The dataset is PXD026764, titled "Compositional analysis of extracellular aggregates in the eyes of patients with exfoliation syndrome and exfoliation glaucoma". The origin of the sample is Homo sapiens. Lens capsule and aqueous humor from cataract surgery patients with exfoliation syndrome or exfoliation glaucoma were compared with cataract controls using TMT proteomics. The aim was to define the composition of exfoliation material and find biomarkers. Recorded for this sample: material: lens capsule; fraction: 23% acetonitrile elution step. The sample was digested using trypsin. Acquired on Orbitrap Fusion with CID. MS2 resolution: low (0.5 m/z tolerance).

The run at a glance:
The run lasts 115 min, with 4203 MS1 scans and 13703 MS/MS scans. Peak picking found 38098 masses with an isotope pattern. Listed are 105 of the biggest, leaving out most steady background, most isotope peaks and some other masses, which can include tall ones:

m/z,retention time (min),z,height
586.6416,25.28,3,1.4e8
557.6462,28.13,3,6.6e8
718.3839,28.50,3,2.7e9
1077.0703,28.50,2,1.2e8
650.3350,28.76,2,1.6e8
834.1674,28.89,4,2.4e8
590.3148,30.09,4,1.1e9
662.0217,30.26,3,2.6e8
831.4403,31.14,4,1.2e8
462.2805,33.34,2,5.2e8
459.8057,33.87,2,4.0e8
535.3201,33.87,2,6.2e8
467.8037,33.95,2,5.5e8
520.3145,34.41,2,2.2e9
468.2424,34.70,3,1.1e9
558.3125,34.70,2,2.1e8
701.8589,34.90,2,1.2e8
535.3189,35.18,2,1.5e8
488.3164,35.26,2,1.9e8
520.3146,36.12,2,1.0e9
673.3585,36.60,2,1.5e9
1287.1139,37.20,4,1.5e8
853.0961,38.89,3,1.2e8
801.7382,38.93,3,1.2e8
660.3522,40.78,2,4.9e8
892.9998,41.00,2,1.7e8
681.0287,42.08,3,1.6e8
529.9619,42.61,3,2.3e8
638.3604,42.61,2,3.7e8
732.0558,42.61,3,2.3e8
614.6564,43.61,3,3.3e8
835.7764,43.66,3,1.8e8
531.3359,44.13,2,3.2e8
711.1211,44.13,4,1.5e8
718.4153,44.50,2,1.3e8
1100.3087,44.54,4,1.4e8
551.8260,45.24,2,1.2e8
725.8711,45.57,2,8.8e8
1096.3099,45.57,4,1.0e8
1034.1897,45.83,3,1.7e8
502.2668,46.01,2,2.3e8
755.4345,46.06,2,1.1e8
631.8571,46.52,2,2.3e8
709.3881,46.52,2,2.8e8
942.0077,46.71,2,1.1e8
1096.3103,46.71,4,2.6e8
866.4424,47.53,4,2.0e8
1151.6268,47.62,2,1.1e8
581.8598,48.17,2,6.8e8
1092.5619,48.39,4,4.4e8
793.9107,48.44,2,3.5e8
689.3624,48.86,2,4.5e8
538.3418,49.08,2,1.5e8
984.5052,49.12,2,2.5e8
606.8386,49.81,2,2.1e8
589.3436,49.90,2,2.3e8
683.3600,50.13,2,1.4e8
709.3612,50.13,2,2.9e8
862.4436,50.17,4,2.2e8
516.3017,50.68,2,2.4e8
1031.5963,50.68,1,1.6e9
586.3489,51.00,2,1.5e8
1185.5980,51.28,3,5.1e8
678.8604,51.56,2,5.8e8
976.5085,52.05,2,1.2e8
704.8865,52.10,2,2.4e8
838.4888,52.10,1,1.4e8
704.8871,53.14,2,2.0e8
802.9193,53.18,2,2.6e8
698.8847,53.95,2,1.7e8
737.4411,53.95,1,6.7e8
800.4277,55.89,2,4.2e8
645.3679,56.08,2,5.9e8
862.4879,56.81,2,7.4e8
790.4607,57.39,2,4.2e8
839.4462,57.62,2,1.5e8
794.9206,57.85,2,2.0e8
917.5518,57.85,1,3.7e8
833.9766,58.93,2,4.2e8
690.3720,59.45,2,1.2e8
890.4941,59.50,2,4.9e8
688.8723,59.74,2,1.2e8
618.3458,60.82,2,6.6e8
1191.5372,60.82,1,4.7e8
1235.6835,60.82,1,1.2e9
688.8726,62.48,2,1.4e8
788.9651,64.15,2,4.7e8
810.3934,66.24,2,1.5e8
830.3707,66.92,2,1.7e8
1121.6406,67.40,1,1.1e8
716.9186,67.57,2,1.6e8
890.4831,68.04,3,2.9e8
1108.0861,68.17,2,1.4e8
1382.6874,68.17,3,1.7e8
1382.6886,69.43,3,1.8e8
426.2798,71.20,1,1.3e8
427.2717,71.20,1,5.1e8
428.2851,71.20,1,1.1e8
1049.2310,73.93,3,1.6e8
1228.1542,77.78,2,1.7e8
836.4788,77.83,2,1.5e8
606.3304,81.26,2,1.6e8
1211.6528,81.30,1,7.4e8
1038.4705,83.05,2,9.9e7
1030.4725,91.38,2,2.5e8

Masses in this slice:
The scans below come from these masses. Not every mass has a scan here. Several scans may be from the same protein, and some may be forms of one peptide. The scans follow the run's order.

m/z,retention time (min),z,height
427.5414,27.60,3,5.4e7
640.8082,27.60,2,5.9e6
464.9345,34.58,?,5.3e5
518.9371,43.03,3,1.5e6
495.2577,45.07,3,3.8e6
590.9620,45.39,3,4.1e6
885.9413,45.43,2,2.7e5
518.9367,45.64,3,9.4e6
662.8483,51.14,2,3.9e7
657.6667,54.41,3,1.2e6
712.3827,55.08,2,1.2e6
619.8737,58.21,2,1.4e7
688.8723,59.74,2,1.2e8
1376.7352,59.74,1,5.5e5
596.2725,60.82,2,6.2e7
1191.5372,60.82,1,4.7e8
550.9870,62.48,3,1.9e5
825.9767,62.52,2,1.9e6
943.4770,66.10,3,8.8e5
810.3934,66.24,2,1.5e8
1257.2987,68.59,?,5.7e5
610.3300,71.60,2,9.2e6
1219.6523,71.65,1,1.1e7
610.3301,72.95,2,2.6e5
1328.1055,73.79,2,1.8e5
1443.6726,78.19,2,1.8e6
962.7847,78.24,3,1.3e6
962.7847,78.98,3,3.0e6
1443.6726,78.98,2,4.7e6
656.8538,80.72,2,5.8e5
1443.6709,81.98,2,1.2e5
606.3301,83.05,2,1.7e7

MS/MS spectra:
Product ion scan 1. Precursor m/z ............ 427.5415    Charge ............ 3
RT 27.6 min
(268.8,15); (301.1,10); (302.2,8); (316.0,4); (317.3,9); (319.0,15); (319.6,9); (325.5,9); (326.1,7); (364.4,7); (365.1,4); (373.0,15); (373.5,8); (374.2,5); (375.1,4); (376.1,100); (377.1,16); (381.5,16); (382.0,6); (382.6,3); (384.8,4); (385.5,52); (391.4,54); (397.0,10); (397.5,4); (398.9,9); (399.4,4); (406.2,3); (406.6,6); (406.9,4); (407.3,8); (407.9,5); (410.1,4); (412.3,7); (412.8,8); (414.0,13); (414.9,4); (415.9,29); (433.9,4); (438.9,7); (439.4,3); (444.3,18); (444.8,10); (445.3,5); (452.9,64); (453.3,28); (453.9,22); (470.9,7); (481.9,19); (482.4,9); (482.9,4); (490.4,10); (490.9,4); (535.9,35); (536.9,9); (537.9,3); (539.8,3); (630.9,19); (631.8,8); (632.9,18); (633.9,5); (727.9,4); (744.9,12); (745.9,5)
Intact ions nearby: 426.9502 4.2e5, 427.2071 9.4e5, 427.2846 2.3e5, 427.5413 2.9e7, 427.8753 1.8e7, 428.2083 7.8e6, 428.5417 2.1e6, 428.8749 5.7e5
Best hit: YHLGC[Carbamidomethyl]NC[Carbamidomethyl]K[TMT6plex] (confidence 90%)
Protein: Metalloproteinase inhibitor 3 (TIMP3, P35625)
Peak assignments: 376.1 [y1] | 535.9 [y2] | 325.5 [y3++] | 490.4 [y6++] | 414.0 [b3] | 470.9 [b4] | 630.9 [b5] | 744.9 [b6] | 452.9 [b7++] | 373.0 [b6++ or y7+++] | 377.1 [y1 isotope] | 414.9 [b3 isotope] | 536.9 [y2 isotope] | 631.8 [b5 isotope] | 745.9 [b6 isotope]

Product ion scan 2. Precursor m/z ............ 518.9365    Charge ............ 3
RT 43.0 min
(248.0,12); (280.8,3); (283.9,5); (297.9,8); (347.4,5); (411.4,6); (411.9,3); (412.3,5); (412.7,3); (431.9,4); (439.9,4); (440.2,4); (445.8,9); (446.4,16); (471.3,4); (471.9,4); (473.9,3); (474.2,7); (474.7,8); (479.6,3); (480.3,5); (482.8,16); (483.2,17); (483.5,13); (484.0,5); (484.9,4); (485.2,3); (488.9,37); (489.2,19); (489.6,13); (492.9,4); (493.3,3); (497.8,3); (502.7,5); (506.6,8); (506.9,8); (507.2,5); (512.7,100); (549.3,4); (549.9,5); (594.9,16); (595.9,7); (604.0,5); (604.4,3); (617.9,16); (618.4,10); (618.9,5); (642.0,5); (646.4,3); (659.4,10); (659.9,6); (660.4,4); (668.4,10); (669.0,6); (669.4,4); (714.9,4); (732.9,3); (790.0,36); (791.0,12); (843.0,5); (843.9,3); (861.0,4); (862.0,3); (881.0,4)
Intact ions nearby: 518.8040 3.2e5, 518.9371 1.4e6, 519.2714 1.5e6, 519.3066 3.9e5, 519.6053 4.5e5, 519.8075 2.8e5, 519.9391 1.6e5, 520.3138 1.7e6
Best hit: [TMT6plex]-MPHVQYIHTEA (confidence 98%)
Protein: Metalloproteinase inhibitor 3 (TIMP3, P35625)
Peak assignments: 618.4 [b8++] | 446.4 [b9+++] | 489.6 [b10+++] | 512.7 [precursor-H2O+++]

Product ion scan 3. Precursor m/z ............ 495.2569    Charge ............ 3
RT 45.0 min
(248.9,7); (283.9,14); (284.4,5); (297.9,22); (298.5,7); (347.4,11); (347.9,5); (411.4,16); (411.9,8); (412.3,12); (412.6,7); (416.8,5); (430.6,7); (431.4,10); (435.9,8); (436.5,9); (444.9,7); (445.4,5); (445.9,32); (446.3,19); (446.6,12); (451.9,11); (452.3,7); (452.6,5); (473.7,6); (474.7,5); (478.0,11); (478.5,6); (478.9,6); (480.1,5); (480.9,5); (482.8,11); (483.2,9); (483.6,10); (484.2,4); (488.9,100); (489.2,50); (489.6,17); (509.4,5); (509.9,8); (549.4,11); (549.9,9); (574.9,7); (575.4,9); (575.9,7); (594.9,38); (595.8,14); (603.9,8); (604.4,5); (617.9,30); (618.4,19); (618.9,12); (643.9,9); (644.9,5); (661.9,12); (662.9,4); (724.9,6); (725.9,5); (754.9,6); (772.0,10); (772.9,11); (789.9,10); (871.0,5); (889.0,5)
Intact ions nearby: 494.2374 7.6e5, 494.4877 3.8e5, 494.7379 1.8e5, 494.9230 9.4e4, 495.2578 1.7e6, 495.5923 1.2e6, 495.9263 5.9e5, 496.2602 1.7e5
Best hit: [TMT6plex]-MPHVQYIHTE (confidence 80%)
Protein: Metalloproteinase inhibitor 3 (TIMP3, P35625), if the peptide is right
Peak assignments: 248.9 [y2] | 661.9 [y5] | 789.9 [y6] | 889.0 [y7] | 444.9 [y7++] | 594.9 [b3] | 297.9 [b3++] | 347.4 [b4++] | 411.4 [b5++] | 549.4 [b7++] | 617.9 [b8++] | 445.9 [b9+++] | 488.9 [precursor-H2O+++] | 595.8 [b3 isotope] | 662.9 [y5 isotope]

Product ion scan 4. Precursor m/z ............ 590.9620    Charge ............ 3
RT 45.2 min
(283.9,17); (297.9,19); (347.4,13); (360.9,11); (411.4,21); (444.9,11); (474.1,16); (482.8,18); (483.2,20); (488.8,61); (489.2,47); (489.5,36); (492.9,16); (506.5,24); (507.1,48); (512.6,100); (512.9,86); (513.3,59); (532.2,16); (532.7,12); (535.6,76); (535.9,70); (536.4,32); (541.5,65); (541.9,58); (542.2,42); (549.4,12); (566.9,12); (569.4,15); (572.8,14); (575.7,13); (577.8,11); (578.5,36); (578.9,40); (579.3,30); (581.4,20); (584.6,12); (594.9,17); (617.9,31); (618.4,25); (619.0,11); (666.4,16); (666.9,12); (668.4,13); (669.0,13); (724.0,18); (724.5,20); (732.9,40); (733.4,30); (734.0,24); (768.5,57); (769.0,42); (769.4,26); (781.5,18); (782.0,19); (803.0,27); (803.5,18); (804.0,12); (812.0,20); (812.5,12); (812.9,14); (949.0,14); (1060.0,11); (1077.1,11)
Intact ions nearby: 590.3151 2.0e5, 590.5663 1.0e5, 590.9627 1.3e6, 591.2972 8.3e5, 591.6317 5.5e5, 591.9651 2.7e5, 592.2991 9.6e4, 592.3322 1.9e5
Best hit: [TMT6plex]-MPHVQYIHTEASE (confidence 99%)
Protein: Metalloproteinase inhibitor 3 (TIMP3, P35625)
Peak assignments: 618.4 [b8++] | 669.0 [b9++] | 733.4 [b10++] | 489.5 [b10+++] | 769.0 [b11++] | 513.3 [b11+++] | 812.5 [b12++] | 542.2 [b12+++]

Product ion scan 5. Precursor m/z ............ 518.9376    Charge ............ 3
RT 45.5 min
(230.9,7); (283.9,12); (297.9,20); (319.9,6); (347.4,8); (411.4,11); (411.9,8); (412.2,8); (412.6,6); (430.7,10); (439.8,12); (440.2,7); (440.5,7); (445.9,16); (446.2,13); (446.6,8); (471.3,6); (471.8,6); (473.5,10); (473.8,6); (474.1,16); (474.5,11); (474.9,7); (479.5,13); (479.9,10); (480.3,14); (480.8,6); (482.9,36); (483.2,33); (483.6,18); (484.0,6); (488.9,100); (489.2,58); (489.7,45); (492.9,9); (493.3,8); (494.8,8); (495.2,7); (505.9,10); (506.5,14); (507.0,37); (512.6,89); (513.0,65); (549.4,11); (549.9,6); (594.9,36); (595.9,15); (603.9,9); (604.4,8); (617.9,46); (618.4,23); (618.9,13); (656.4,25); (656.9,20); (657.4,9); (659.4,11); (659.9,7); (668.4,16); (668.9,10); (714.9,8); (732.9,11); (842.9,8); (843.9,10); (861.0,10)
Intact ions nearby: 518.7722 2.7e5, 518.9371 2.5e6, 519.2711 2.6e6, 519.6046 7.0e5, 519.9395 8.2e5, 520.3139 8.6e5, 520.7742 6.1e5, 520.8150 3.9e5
Against scan 4, this peptide measures about 216.07 Da lighter. The peaks in common include that scan's b8++, b9++ and b10+++.
Best hit: [TMT6plex]-MPHVQYIHTEA (confidence 95%)
Protein: Metalloproteinase inhibitor 3 (TIMP3, P35625)
Peak assignments: 549.4 [y9++] | 411.9 [b5++] | 493.3 [b6++] | 618.4 [b8++] | 668.9 [b9++] | 489.2 [b10+++] | 471.8 [y8-H2O++] | 659.9 [b9-H2O++] | 513.0 [precursor-H2O+++]

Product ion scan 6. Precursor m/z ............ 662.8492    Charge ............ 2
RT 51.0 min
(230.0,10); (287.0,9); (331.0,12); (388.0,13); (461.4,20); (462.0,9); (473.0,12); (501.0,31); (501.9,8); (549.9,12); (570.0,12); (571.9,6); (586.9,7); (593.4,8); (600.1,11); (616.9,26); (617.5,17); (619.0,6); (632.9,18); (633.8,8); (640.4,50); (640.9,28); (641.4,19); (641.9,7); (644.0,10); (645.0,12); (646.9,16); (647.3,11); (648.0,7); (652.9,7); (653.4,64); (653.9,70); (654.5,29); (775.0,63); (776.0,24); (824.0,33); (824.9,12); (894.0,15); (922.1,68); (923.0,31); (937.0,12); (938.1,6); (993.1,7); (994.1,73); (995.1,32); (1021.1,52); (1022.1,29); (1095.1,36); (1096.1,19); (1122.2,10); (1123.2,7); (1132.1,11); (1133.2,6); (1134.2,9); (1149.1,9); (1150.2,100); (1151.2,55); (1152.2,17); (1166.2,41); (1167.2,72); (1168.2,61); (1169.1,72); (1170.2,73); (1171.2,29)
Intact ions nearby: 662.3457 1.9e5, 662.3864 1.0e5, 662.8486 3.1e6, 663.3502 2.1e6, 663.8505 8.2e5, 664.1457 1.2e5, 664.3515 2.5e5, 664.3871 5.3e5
Best hit: [TMT6plex]-TGLC[Carbamidomethyl]NFVER (confidence 98%)
Protein: Metalloproteinase inhibitor 3 (TIMP3, P35625)
Peak assignments: 549.9 [y4] | 824.0 [y6] | 937.0 [y7] | 994.1 [y8] | 331.0 [b1] | 388.0 [b2] | 501.0 [b3] | 775.0 [b5] | 922.1 [b6] | 1021.1 [b7] | 1150.2 [b8] | 646.9 [y5-NH3] | 1132.1 [b8-H2O] | 473.0 [a3] | 993.1 [a7] | 1122.2 [a8] | 653.9 [precursor-H2O++] | 501.9 [b3 isotope] | 776.0 [b5 isotope] | 824.9 [y6 isotope] | 923.0 [b6 isotope] | 938.1 [y7 isotope] | 995.1 [y8 isotope] | 1022.1 [b7 isotope] | 1151.2 [b8 isotope]

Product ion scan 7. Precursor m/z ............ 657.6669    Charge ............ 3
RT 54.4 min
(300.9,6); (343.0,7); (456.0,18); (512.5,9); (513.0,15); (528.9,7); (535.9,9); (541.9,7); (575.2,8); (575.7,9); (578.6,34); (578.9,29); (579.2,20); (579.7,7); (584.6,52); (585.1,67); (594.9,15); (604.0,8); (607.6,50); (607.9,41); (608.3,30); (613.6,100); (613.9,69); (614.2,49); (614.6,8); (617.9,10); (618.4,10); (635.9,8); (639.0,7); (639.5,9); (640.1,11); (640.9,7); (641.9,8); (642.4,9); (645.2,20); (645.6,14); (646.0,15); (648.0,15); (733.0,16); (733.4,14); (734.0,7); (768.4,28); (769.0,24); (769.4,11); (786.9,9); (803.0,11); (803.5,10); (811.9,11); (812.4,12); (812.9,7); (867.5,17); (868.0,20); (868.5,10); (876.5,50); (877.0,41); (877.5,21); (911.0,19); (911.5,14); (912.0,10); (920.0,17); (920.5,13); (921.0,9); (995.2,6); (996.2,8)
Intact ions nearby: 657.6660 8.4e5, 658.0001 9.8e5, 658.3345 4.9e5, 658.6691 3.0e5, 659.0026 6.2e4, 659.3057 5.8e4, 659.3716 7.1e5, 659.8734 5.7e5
Compared with scan 4, this peptide measures about 200.11 Da heavier. Shared peaks include scan 4's b8++, b10++, b11++ and b12++.
Best hit: [TMT6plex]-MPHVQYIHTEASESL (confidence 80%)
Protein: Metalloproteinase inhibitor 3 (TIMP3, P35625), if the peptide is right
Peak assignments: 575.2 [y10++] | 639.5 [y11++] | 618.4 [b8++] | 733.4 [b10++] | 769.0 [b11++] | 812.4 [b12++] | 877.0 [b13++] | 585.1 [b13+++] | 920.5 [b14++] | 614.2 [b14+++]

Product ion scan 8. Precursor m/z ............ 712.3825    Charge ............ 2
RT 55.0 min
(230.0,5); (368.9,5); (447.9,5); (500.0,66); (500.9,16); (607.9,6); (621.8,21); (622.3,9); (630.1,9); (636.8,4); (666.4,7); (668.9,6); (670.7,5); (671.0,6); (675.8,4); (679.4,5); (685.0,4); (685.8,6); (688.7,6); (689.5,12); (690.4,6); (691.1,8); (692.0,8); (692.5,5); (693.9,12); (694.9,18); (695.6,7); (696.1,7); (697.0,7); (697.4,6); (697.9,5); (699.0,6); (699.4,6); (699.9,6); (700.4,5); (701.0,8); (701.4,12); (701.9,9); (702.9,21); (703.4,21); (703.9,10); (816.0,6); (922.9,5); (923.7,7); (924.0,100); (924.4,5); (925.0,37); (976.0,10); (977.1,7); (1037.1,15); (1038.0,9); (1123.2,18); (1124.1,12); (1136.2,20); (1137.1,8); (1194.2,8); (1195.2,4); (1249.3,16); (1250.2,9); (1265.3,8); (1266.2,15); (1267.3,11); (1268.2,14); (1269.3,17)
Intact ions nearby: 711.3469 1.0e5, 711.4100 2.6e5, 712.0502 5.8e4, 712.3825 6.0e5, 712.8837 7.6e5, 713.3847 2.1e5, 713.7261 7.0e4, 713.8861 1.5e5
Best hit: [TMT6plex]-AFC[Carbamidomethyl]NSDIVIR (confidence 98%)
Protein: Metalloproteinase inhibitor 3 (TIMP3, P35625) (or a close relative)
Peak assignments: 500.0 [y4] | 816.0 [y7] | 976.0 [y8] | 1123.2 [y9] | 447.9 [b2] | 607.9 [b3] | 924.0 [b6] | 1037.1 [b7] | 1136.2 [b8] | 1249.3 [b9] | 368.9 [y3-H2O] | 685.0 [y6-NH3] | 693.9 [a4] | 500.9 [y4 isotope] | 977.1 [y8 isotope] | 1038.0 [b7 isotope] | 1124.1 [y9 isotope] | 1137.1 [b8 isotope] | 1250.2 [b9 isotope]

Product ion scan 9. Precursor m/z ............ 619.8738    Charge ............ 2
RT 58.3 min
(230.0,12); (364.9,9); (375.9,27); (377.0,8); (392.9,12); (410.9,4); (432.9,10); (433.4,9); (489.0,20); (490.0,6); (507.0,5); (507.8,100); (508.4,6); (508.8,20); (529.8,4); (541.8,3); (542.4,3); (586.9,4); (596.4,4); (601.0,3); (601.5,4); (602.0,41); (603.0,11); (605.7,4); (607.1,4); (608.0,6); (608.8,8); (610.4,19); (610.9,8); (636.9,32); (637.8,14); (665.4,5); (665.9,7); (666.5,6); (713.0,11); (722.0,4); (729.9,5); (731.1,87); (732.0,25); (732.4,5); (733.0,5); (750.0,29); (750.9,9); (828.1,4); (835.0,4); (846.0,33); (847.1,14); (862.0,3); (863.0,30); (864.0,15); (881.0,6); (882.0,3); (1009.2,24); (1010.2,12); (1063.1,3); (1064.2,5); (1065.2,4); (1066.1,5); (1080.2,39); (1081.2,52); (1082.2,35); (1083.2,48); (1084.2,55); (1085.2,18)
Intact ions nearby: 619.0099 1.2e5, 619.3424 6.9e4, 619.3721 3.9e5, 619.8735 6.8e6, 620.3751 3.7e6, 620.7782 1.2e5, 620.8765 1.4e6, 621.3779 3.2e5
Best hit: none found

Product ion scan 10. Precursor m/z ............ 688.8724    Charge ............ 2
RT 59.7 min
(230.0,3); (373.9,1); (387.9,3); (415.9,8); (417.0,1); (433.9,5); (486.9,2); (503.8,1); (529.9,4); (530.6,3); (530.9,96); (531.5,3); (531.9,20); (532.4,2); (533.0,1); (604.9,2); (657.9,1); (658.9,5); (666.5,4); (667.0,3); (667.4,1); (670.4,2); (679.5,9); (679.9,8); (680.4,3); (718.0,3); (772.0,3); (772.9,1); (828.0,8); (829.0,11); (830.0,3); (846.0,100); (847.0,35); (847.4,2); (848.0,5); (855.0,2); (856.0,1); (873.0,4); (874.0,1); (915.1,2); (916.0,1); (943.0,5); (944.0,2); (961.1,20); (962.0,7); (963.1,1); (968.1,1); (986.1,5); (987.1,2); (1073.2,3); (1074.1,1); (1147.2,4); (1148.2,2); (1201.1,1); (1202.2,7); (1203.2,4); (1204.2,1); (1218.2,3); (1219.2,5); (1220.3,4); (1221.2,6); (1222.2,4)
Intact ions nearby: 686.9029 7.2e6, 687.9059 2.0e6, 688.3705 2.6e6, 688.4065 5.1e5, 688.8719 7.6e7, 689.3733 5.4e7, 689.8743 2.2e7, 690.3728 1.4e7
Best hit: [TMT6plex]-WDQLTLSQ[Deamidated]R (confidence 98%)
Protein: Metalloproteinase inhibitor 3 (TIMP3, P35625)
Peak assignments: 604.9 [y5] | 718.0 [y6] | 846.0 [y7] | 961.1 [y8] | 415.9 [b1] | 530.9 [b2] | 658.9 [b3] | 772.0 [b4] | 873.0 [b5] | 986.1 [b6] | 1073.2 [b7] | 1202.2 [b8] | 828.0 [y7-H2O] | 829.0 [y7-NH3] | 943.0 [y8-H2O] | 855.0 [b5-H2O] | 387.9 [a1] | 679.5 [precursor-H2O++] | 417.0 [b1 isotope] | 772.9 [b4 isotope] | 830.0 [y7-NH3 isotope] | 847.0 [y7 isotope] | 874.0 [b5 isotope] | 962.0 [y8 isotope] | 987.1 [b6 isotope] | 1074.1 [b7 isotope] | 1203.2 [b8 isotope]

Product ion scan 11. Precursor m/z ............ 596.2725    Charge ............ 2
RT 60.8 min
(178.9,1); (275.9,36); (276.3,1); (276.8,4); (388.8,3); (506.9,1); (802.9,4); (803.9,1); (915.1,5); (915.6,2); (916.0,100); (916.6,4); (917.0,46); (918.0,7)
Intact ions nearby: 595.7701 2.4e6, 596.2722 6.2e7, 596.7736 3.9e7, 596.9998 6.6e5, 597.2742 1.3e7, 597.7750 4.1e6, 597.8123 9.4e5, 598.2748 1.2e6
Best hit: [TMT6plex]-SC[Carbamidomethyl]YYLPC[Carbamidomethyl] (confidence 90%)
Protein: Metalloproteinase inhibitor 3 (TIMP3, P35625)
Peak assignments: 178.9 [y1] | 275.9 [y2] | 388.8 [y3] | 916.0 [b5]

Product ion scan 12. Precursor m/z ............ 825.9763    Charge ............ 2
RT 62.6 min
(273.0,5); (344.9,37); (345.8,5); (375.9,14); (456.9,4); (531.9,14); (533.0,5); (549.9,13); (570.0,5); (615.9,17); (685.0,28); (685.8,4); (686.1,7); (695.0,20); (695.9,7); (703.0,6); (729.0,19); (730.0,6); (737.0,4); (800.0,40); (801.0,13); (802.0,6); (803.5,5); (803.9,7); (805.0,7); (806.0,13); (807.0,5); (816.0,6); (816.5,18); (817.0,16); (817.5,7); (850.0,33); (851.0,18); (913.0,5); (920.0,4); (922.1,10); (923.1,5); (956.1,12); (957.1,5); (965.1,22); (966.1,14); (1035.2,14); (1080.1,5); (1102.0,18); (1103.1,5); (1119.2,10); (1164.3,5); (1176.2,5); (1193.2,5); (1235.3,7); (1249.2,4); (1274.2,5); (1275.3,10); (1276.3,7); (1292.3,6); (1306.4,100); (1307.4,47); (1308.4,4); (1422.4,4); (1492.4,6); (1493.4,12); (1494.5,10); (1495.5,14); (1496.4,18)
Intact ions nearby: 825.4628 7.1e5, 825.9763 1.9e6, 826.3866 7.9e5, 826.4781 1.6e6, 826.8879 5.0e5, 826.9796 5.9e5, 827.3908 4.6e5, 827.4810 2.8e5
Best hit: [TMT6plex]-N[Deamidated]AAEIVQYGVK[TMT6plex] (confidence 98%)
Protein: Semaphorin-3C (SEMA3C, Q99985)
Peak assignments: 375.9 [y1] | 531.9 [y3] | 695.0 [y4] | 922.1 [y6] | 1035.2 [y7] | 1164.3 [y8] | 1235.3 [y9] | 1306.4 [y10] | 344.9 [b1] | 615.9 [b4] | 729.0 [b5] | 956.1 [b7] | 1119.2 [b8] | 1176.2 [b9] | 1275.3 [b10] | 456.9 [y2-H2O] | 806.0 [y5-NH3] | 816.5 [precursor-H2O++] | 533.0 [y3 isotope] | 695.9 [y4 isotope] | 730.0 [b5 isotope] | 807.0 [y5-NH3 isotope] | 923.1 [y6 isotope] | 957.1 [b7 isotope] | 1276.3 [b10 isotope] | 1307.4 [y10 isotope]

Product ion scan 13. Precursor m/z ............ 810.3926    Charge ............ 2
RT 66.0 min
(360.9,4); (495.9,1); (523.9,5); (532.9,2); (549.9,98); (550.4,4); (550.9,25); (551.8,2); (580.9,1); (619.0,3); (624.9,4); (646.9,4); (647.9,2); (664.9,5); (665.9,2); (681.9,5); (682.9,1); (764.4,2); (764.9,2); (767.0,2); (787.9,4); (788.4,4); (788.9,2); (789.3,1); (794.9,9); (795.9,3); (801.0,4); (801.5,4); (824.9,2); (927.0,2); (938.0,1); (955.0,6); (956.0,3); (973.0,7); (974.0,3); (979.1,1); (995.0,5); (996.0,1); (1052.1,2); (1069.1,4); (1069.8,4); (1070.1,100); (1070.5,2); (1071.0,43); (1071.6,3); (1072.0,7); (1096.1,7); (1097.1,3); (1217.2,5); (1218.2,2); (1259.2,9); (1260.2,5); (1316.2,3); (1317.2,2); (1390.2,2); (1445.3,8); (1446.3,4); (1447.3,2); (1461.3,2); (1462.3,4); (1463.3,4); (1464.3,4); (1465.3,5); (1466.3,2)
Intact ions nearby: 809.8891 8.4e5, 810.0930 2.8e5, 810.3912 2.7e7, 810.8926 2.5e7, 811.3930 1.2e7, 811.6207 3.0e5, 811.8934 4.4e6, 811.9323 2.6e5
Relative to scan 6, this peptide measures about 295.09 Da heavier. Shared peaks include that scan's y4. Shifted by that mass: that scan's b5 to 1070.1 (b7 here), b6 to 1217.2 (b8 here), b7 to 1316.2 (b9 here), b8 to 1445.3 (b10 here).
Best hit: [TMT6plex]-MYTGLC[Carbamidomethyl]N[Deamidated]FVER (confidence 98%)
Protein: Metalloproteinase inhibitor 3 (TIMP3, P35625)
Peak assignments: 549.9 [y4] | 664.9 [y5] | 824.9 [y6] | 995.0 [y8] | 1096.1 [y9] | 1259.2 [y10] | 360.9 [b1] | 523.9 [b2] | 624.9 [b3] | 681.9 [b4] | 794.9 [b5] | 955.0 [b6] | 1070.1 [b7] | 1217.2 [b8] | 1316.2 [b9] | 1445.3 [b10] | 532.9 [y4-NH3] | 646.9 [y5-H2O] | 1052.1 [b7-H2O] | 495.9 [a2] | 665.9 [y5 isotope] | 682.9 [b4 isotope] | 795.9 [b5 isotope] | 956.0 [b6 isotope] | 996.0 [y8 isotope] | 1097.1 [y9 isotope] | 1218.2 [b8 isotope] | 1260.2 [y10 isotope] | 1317.2 [b9 isotope] | 1446.3 [b10 isotope]

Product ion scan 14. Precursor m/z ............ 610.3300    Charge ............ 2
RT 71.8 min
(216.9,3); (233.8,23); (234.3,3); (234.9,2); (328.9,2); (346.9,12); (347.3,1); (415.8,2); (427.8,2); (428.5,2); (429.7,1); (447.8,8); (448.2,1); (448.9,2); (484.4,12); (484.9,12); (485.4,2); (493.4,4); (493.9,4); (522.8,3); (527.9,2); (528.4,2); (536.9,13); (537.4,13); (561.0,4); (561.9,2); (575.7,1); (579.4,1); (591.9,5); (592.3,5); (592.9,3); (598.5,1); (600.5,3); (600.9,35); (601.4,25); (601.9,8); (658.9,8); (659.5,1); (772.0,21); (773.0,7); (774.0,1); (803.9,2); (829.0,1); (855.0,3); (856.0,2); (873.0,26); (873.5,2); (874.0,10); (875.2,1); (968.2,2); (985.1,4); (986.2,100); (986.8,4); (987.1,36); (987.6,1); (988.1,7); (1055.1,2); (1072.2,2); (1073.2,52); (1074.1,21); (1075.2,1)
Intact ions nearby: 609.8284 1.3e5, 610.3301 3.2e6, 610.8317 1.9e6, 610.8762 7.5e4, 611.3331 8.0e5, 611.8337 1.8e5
Against scan 10, this peptide measures about 157.08 Da lighter. The peaks in common include scan 10's b3, b4, b5, b6 and b7. Moved by the same mass: scan 10's y5 to 447.8 (y4 here), y6 to 561.0 (y5 here).
Best hit: [TMT6plex]-WDQLTLSQ (confidence 98%)
Protein: Metalloproteinase inhibitor 3 (TIMP3, P35625)
Peak assignments: 233.8 [y2] | 346.9 [y3] | 447.8 [y4] | 561.0 [y5] | 658.9 [b3] | 772.0 [b4] | 873.0 [b5] | 986.2 [b6] | 1073.2 [b7] | 855.0 [b5-H2O] | 968.2 [b6-H2O] | 1055.1 [b7-H2O] | 600.9 [precursor-H2O++] | 561.9 [y5 isotope] | 773.0 [b4 isotope] | 1074.1 [b7 isotope]

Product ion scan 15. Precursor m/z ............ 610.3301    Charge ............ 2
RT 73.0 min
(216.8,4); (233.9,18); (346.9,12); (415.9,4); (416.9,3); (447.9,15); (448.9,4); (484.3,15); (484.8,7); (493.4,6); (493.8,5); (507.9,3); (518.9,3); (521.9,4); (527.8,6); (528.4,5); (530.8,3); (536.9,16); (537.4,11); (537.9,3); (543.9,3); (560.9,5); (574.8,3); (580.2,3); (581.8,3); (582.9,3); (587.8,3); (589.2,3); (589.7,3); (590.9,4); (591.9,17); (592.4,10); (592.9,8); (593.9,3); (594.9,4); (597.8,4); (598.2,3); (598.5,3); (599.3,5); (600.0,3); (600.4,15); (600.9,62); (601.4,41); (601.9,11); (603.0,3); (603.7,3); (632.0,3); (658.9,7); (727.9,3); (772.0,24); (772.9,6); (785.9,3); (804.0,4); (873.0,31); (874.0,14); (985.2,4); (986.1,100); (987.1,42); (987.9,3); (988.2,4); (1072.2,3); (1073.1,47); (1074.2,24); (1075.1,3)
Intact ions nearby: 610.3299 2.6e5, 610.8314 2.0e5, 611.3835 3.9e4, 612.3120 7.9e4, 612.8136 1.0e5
Same precursor as scan 14. The peaks in common include that scan's b4, b5, b6, b7, y2, y3, y4 and y5.
Best hit: [TMT6plex]-WDQLTLSQ (confidence 95%)
Protein: Metalloproteinase inhibitor 3 (TIMP3, P35625)
Peak assignments: 233.9 [y2] | 346.9 [y3] | 447.9 [y4] | 560.9 [y5] | 804.0 [y7] | 415.9 [b1] | 530.8 [b2] | 658.9 [b3] | 772.0 [b4] | 873.0 [b5] | 986.1 [b6] | 1073.1 [b7] | 543.9 [y5-NH3] | 785.9 [y7-H2O] | 600.9 [precursor-H2O++] | 448.9 [y4 isotope] | 772.9 [b4 isotope] | 874.0 [b5 isotope] | 987.1 [b6 isotope] | 1074.2 [b7 isotope]

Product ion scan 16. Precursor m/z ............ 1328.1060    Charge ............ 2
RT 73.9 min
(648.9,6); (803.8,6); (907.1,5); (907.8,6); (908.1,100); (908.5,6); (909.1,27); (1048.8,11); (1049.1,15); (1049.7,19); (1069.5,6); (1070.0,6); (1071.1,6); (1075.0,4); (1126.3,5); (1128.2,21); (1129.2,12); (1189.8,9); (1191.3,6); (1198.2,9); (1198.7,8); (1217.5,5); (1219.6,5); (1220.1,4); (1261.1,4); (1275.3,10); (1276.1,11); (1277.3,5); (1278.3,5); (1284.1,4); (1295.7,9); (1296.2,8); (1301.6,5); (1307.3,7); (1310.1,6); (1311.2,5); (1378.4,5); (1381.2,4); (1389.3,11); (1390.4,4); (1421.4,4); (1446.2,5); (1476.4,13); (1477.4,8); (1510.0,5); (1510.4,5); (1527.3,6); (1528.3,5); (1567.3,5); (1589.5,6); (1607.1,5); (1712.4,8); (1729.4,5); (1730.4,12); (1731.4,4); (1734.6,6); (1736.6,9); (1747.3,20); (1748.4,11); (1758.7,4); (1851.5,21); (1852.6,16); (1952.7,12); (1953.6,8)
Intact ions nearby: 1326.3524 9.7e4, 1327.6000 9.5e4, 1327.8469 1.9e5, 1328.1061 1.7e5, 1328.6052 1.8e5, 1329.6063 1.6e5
Best hit: NEC[Carbamidomethyl]LWTDM[Oxidation]LSNFGYPGYQSK[TMT6plex] (confidence 99%)
Protein: Metalloproteinase inhibitor 3 (TIMP3, P35625)
Peak assignments: 908.1 [y6] | 1071.1 [y7] | 1128.2 [y8] | 1275.3 [y9] | 1389.3 [y10] | 1476.4 [y11] | 1589.5 [y12] | 1736.6 [y13] | 1851.5 [y14] | 1952.7 [y15] | 1126.3 [y17++] | 803.8 [b6] | 1527.3 [b12] | 1747.3 [b14] | 1049.1 [b8-NH3] | 1510.4 [b12-NH3] | 1567.3 [b13-NH3] | 1729.4 [b14-H2O] | 1730.4 [b14-NH3] | 1129.2 [y8 isotope] | 1390.4 [y10 isotope] | 1477.4 [y11 isotope] | 1528.3 [b12 isotope] | 1731.4 [b14-NH3 isotope] | 1748.4 [b14 isotope] | 1852.6 [y14 isotope] | 1953.6 [y15 isotope]

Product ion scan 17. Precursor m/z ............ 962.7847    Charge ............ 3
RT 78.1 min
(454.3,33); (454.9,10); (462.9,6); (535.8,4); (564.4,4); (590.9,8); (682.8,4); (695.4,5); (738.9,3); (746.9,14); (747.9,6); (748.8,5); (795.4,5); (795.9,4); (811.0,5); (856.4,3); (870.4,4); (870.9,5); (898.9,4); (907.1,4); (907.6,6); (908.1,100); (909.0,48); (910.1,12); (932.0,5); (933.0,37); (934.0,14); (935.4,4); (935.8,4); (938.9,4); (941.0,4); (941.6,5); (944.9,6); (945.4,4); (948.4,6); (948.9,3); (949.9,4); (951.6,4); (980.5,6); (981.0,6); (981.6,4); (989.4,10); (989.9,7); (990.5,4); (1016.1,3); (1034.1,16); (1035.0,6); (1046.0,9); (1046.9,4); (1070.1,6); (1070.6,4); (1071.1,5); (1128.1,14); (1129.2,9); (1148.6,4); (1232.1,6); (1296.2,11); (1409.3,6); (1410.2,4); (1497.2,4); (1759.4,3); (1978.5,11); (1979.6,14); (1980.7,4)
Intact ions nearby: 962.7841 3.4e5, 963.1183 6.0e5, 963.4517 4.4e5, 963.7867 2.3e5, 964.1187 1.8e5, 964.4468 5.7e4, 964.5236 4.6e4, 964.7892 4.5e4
Best hit: [TMT6plex]-N[Deamidated]EC[Carbamidomethyl]LWTDM[Oxidation]LSN[Deamidated]FGYPGYQSK[TMT6plex] (confidence 90%)
Protein: Metalloproteinase inhibitor 3 (TIMP3, P35625)
Peak assignments: 462.9 [y2] | 590.9 [y3] | 811.0 [y5] | 454.3 [y6++] | 1128.1 [y8] | 564.4 [y8++] | 695.4 [y10++] | 738.9 [y11++] | 795.4 [y12++] | 1070.1 [y16++] | 746.9 [b4] | 933.0 [b5] | 1034.1 [b6] | 1296.2 [b8] | 1409.3 [b9] | 1978.5 [b14] | 989.4 [b14++] | 1016.1 [b6-H2O] | 908.1 [y6 or b13++] | 747.9 [b4 isotope] | 934.0 [b5 isotope] | 1035.0 [b6 isotope] | 1129.2 [y8 isotope] | 1410.2 [b9 isotope] | 1979.6 [b14 isotope]

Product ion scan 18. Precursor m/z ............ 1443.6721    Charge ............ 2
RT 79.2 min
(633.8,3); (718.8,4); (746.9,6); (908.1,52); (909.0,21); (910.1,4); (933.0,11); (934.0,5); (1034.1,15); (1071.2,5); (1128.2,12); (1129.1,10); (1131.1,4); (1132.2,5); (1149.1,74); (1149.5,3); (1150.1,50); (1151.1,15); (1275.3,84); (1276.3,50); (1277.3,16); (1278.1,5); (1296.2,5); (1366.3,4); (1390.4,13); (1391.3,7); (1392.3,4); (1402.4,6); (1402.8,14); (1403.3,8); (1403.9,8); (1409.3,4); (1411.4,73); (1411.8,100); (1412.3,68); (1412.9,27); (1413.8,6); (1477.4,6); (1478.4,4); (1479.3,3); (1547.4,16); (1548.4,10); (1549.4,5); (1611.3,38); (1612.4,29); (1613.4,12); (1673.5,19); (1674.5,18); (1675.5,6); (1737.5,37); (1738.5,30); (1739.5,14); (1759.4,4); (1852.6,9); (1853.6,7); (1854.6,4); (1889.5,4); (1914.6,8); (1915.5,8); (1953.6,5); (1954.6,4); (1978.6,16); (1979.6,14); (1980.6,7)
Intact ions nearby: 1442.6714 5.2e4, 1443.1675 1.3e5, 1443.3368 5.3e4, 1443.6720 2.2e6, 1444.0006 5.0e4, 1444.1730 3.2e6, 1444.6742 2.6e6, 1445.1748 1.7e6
Same neutral mass as scan 17, in a different charge state. Shared peaks include scan 17's b4, b5, b6, b8, b9, b14 and y8.
Best hit: [TMT6plex]-N[Deamidated]EC[Carbamidomethyl]LWTDM[Oxidation]LSN[Deamidated]FGYPGYQSK[TMT6plex] (confidence 95%)
Protein: Metalloproteinase inhibitor 3 (TIMP3, P35625)
Peak assignments: 908.1 [y6] | 1071.2 [y7] | 1128.2 [y8] | 1275.3 [y9] | 1390.4 [y10] | 1477.4 [y11] | 1737.5 [y13] | 1852.6 [y14] | 1953.6 [y15] | 633.8 [b3] | 746.9 [b4] | 933.0 [b5] | 1034.1 [b6] | 1149.1 [b7] | 1296.2 [b8] | 1409.3 [b9] | 1611.3 [b11] | 1978.6 [b14] | 1131.1 [b7-H2O] | 1132.2 [b7-NH3] | 909.0 [y6 isotope] | 934.0 [b5 isotope] | 1129.1 [y8 isotope] | 1276.3 [y9 isotope] | 1612.4 [b11 isotope] | 1738.5 [y13 isotope] | 1853.6 [y14 isotope] | 1954.6 [y15 isotope] | 1979.6 [b14 isotope]

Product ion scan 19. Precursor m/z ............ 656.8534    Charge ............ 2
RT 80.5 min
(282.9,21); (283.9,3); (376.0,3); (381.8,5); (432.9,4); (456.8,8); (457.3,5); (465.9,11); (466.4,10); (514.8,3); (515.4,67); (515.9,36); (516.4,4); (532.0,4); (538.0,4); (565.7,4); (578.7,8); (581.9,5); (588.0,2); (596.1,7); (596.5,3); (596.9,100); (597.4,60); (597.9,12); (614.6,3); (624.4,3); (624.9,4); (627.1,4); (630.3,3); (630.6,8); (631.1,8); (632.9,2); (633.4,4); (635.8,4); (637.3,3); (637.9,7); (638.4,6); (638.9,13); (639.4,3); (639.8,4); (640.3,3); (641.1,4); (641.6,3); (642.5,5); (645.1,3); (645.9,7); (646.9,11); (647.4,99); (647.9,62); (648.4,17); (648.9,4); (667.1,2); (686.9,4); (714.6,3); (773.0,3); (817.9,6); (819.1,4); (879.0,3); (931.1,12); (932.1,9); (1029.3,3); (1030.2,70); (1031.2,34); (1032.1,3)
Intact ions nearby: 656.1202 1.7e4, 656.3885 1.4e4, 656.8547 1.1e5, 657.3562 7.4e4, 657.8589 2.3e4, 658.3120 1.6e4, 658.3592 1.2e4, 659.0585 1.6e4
Best hit: unidentified

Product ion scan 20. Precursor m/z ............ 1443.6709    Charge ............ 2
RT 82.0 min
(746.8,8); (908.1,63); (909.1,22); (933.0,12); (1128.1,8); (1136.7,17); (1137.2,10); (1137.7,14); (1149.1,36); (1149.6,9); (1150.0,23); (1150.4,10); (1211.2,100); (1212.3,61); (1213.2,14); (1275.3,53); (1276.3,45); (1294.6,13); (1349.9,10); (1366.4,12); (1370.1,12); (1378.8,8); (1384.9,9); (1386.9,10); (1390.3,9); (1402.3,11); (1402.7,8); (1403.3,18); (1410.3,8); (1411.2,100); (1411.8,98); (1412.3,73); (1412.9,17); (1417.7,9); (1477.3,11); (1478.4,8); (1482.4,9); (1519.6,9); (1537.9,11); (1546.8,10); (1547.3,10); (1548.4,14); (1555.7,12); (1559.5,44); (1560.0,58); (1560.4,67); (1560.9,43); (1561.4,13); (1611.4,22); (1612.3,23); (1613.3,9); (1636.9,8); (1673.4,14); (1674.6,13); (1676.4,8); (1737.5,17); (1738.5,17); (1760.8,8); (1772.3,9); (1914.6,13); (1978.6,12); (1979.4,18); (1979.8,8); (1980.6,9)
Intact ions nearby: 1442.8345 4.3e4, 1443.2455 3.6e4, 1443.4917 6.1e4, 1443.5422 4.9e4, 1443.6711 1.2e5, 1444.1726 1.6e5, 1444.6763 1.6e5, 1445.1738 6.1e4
Best hit: [TMT6plex]-N[Deamidated]EC[Carbamidomethyl]LWTDM[Oxidation]LSN[Deamidated]FGYPGYQSK[TMT6plex] (confidence 35%)
Protein: Metalloproteinase inhibitor 3 (TIMP3, P35625), if the peptide is right
Peak assignments: 908.1 [y6] | 1128.1 [y8] | 1275.3 [y9] | 1390.3 [y10] | 1477.3 [y11] | 1737.5 [y13] | 933.0 [b5] | 1149.1 [b7] | 1611.4 [b11] | 1978.6 [b14] | 909.1 [y6 isotope] | 1276.3 [y9 isotope] | 1612.3 [b11 isotope] | 1738.5 [y13 isotope]

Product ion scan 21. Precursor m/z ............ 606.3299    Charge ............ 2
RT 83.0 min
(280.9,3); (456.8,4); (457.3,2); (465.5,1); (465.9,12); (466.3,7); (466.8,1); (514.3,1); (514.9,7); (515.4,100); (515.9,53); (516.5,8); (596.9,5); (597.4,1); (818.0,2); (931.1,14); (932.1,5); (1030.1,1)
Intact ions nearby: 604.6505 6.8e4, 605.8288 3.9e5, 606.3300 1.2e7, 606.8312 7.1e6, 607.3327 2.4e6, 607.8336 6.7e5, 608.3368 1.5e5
Best hit: [TMT6plex]-EGPFGTLVY (confidence 65%)
Protein: Metalloproteinase inhibitor 3 (TIMP3, P35625), if the peptide is right
Peak assignments: 280.9 [y2] | 931.1 [b7] | 596.9 [precursor-H2O++] | 932.1 [b7 isotope]

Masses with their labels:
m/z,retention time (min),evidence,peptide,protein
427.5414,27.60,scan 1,YHLGC[Carbamidomethyl]NC[Carbamidomethyl]K[TMT6plex],TIMP3
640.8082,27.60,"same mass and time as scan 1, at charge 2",YHLGC[Carbamidomethyl]NC[Carbamidomethyl]K[TMT6plex],TIMP3
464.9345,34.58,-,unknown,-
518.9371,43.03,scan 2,[TMT6plex]-MPHVQYIHTEA,TIMP3
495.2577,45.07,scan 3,[TMT6plex]-MPHVQYIHTE (uncertain),"TIMP3, if the peptide is right"
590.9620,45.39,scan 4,[TMT6plex]-MPHVQYIHTEASE,TIMP3
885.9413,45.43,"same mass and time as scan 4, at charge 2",[TMT6plex]-MPHVQYIHTEASE,TIMP3
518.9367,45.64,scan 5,[TMT6plex]-MPHVQYIHTEA,TIMP3
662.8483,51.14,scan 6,[TMT6plex]-TGLC[Carbamidomethyl]NFVER,TIMP3
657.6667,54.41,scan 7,[TMT6plex]-MPHVQYIHTEASESL (uncertain),"TIMP3, if the peptide is right"
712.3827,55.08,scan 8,[TMT6plex]-AFC[Carbamidomethyl]NSDIVIR,TIMP3 (or a close relative)
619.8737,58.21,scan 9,unknown,-
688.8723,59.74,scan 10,[TMT6plex]-WDQLTLSQ[Deamidated]R,TIMP3
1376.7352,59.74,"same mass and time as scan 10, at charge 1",[TMT6plex]-WDQLTLSQ[Deamidated]R,TIMP3
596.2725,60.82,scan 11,[TMT6plex]-SC[Carbamidomethyl]YYLPC[Carbamidomethyl],TIMP3
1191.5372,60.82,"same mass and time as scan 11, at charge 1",[TMT6plex]-SC[Carbamidomethyl]YYLPC[Carbamidomethyl],TIMP3
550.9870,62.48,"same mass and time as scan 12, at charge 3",[TMT6plex]-N[Deamidated]AAEIVQYGVK[TMT6plex],SEMA3C
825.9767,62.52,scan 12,[TMT6plex]-N[Deamidated]AAEIVQYGVK[TMT6plex],SEMA3C
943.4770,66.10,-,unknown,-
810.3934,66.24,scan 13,[TMT6plex]-MYTGLC[Carbamidomethyl]N[Deamidated]FVER,TIMP3
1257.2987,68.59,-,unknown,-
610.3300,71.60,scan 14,[TMT6plex]-WDQLTLSQ,TIMP3
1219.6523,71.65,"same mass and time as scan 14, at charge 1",[TMT6plex]-WDQLTLSQ,TIMP3
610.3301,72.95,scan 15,[TMT6plex]-WDQLTLSQ,TIMP3
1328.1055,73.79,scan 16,NEC[Carbamidomethyl]LWTDM[Oxidation]LSNFGYPGYQSK[TMT6plex],TIMP3
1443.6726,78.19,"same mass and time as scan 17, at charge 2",[TMT6plex]-N[Deamidated]EC[Carbamidomethyl]LWTDM[Oxidation]LSN[Deamidated]FGYPGYQSK[TMT6plex],TIMP3
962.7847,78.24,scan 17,[TMT6plex]-N[Deamidated]EC[Carbamidomethyl]LWTDM[Oxidation]LSN[Deamidated]FGYPGYQSK[TMT6plex],TIMP3
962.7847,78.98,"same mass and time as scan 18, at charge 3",[TMT6plex]-N[Deamidated]EC[Carbamidomethyl]LWTDM[Oxidation]LSN[Deamidated]FGYPGYQSK[TMT6plex],TIMP3
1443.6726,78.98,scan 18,[TMT6plex]-N[Deamidated]EC[Carbamidomethyl]LWTDM[Oxidation]LSN[Deamidated]FGYPGYQSK[TMT6plex],TIMP3
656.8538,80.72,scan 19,unknown,-
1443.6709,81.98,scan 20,[TMT6plex]-N[Deamidated]EC[Carbamidomethyl]LWTDM[Oxidation]LSN[Deamidated]FGYPGYQSK[TMT6plex] (only a guess),"TIMP3, if the peptide is right"
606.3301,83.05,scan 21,[TMT6plex]-EGPFGTLVY (uncertain),"TIMP3, if the peptide is right"

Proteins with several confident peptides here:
- Scans 1, 2, 4, 5, 6, 8, 10, 11, 13, 14, 15, 16, 17 and 18: 10 peptides of Metalloproteinase inhibitor 3 (TIMP3, P35625). These scans cover residues 34-43, 76-88, 113-132, 139-146, 149-155 and 161-180 of its 211 residues. 1 of the peptides could also come from a close relative. Scans 3, 7, 20 and 21 may belong here too.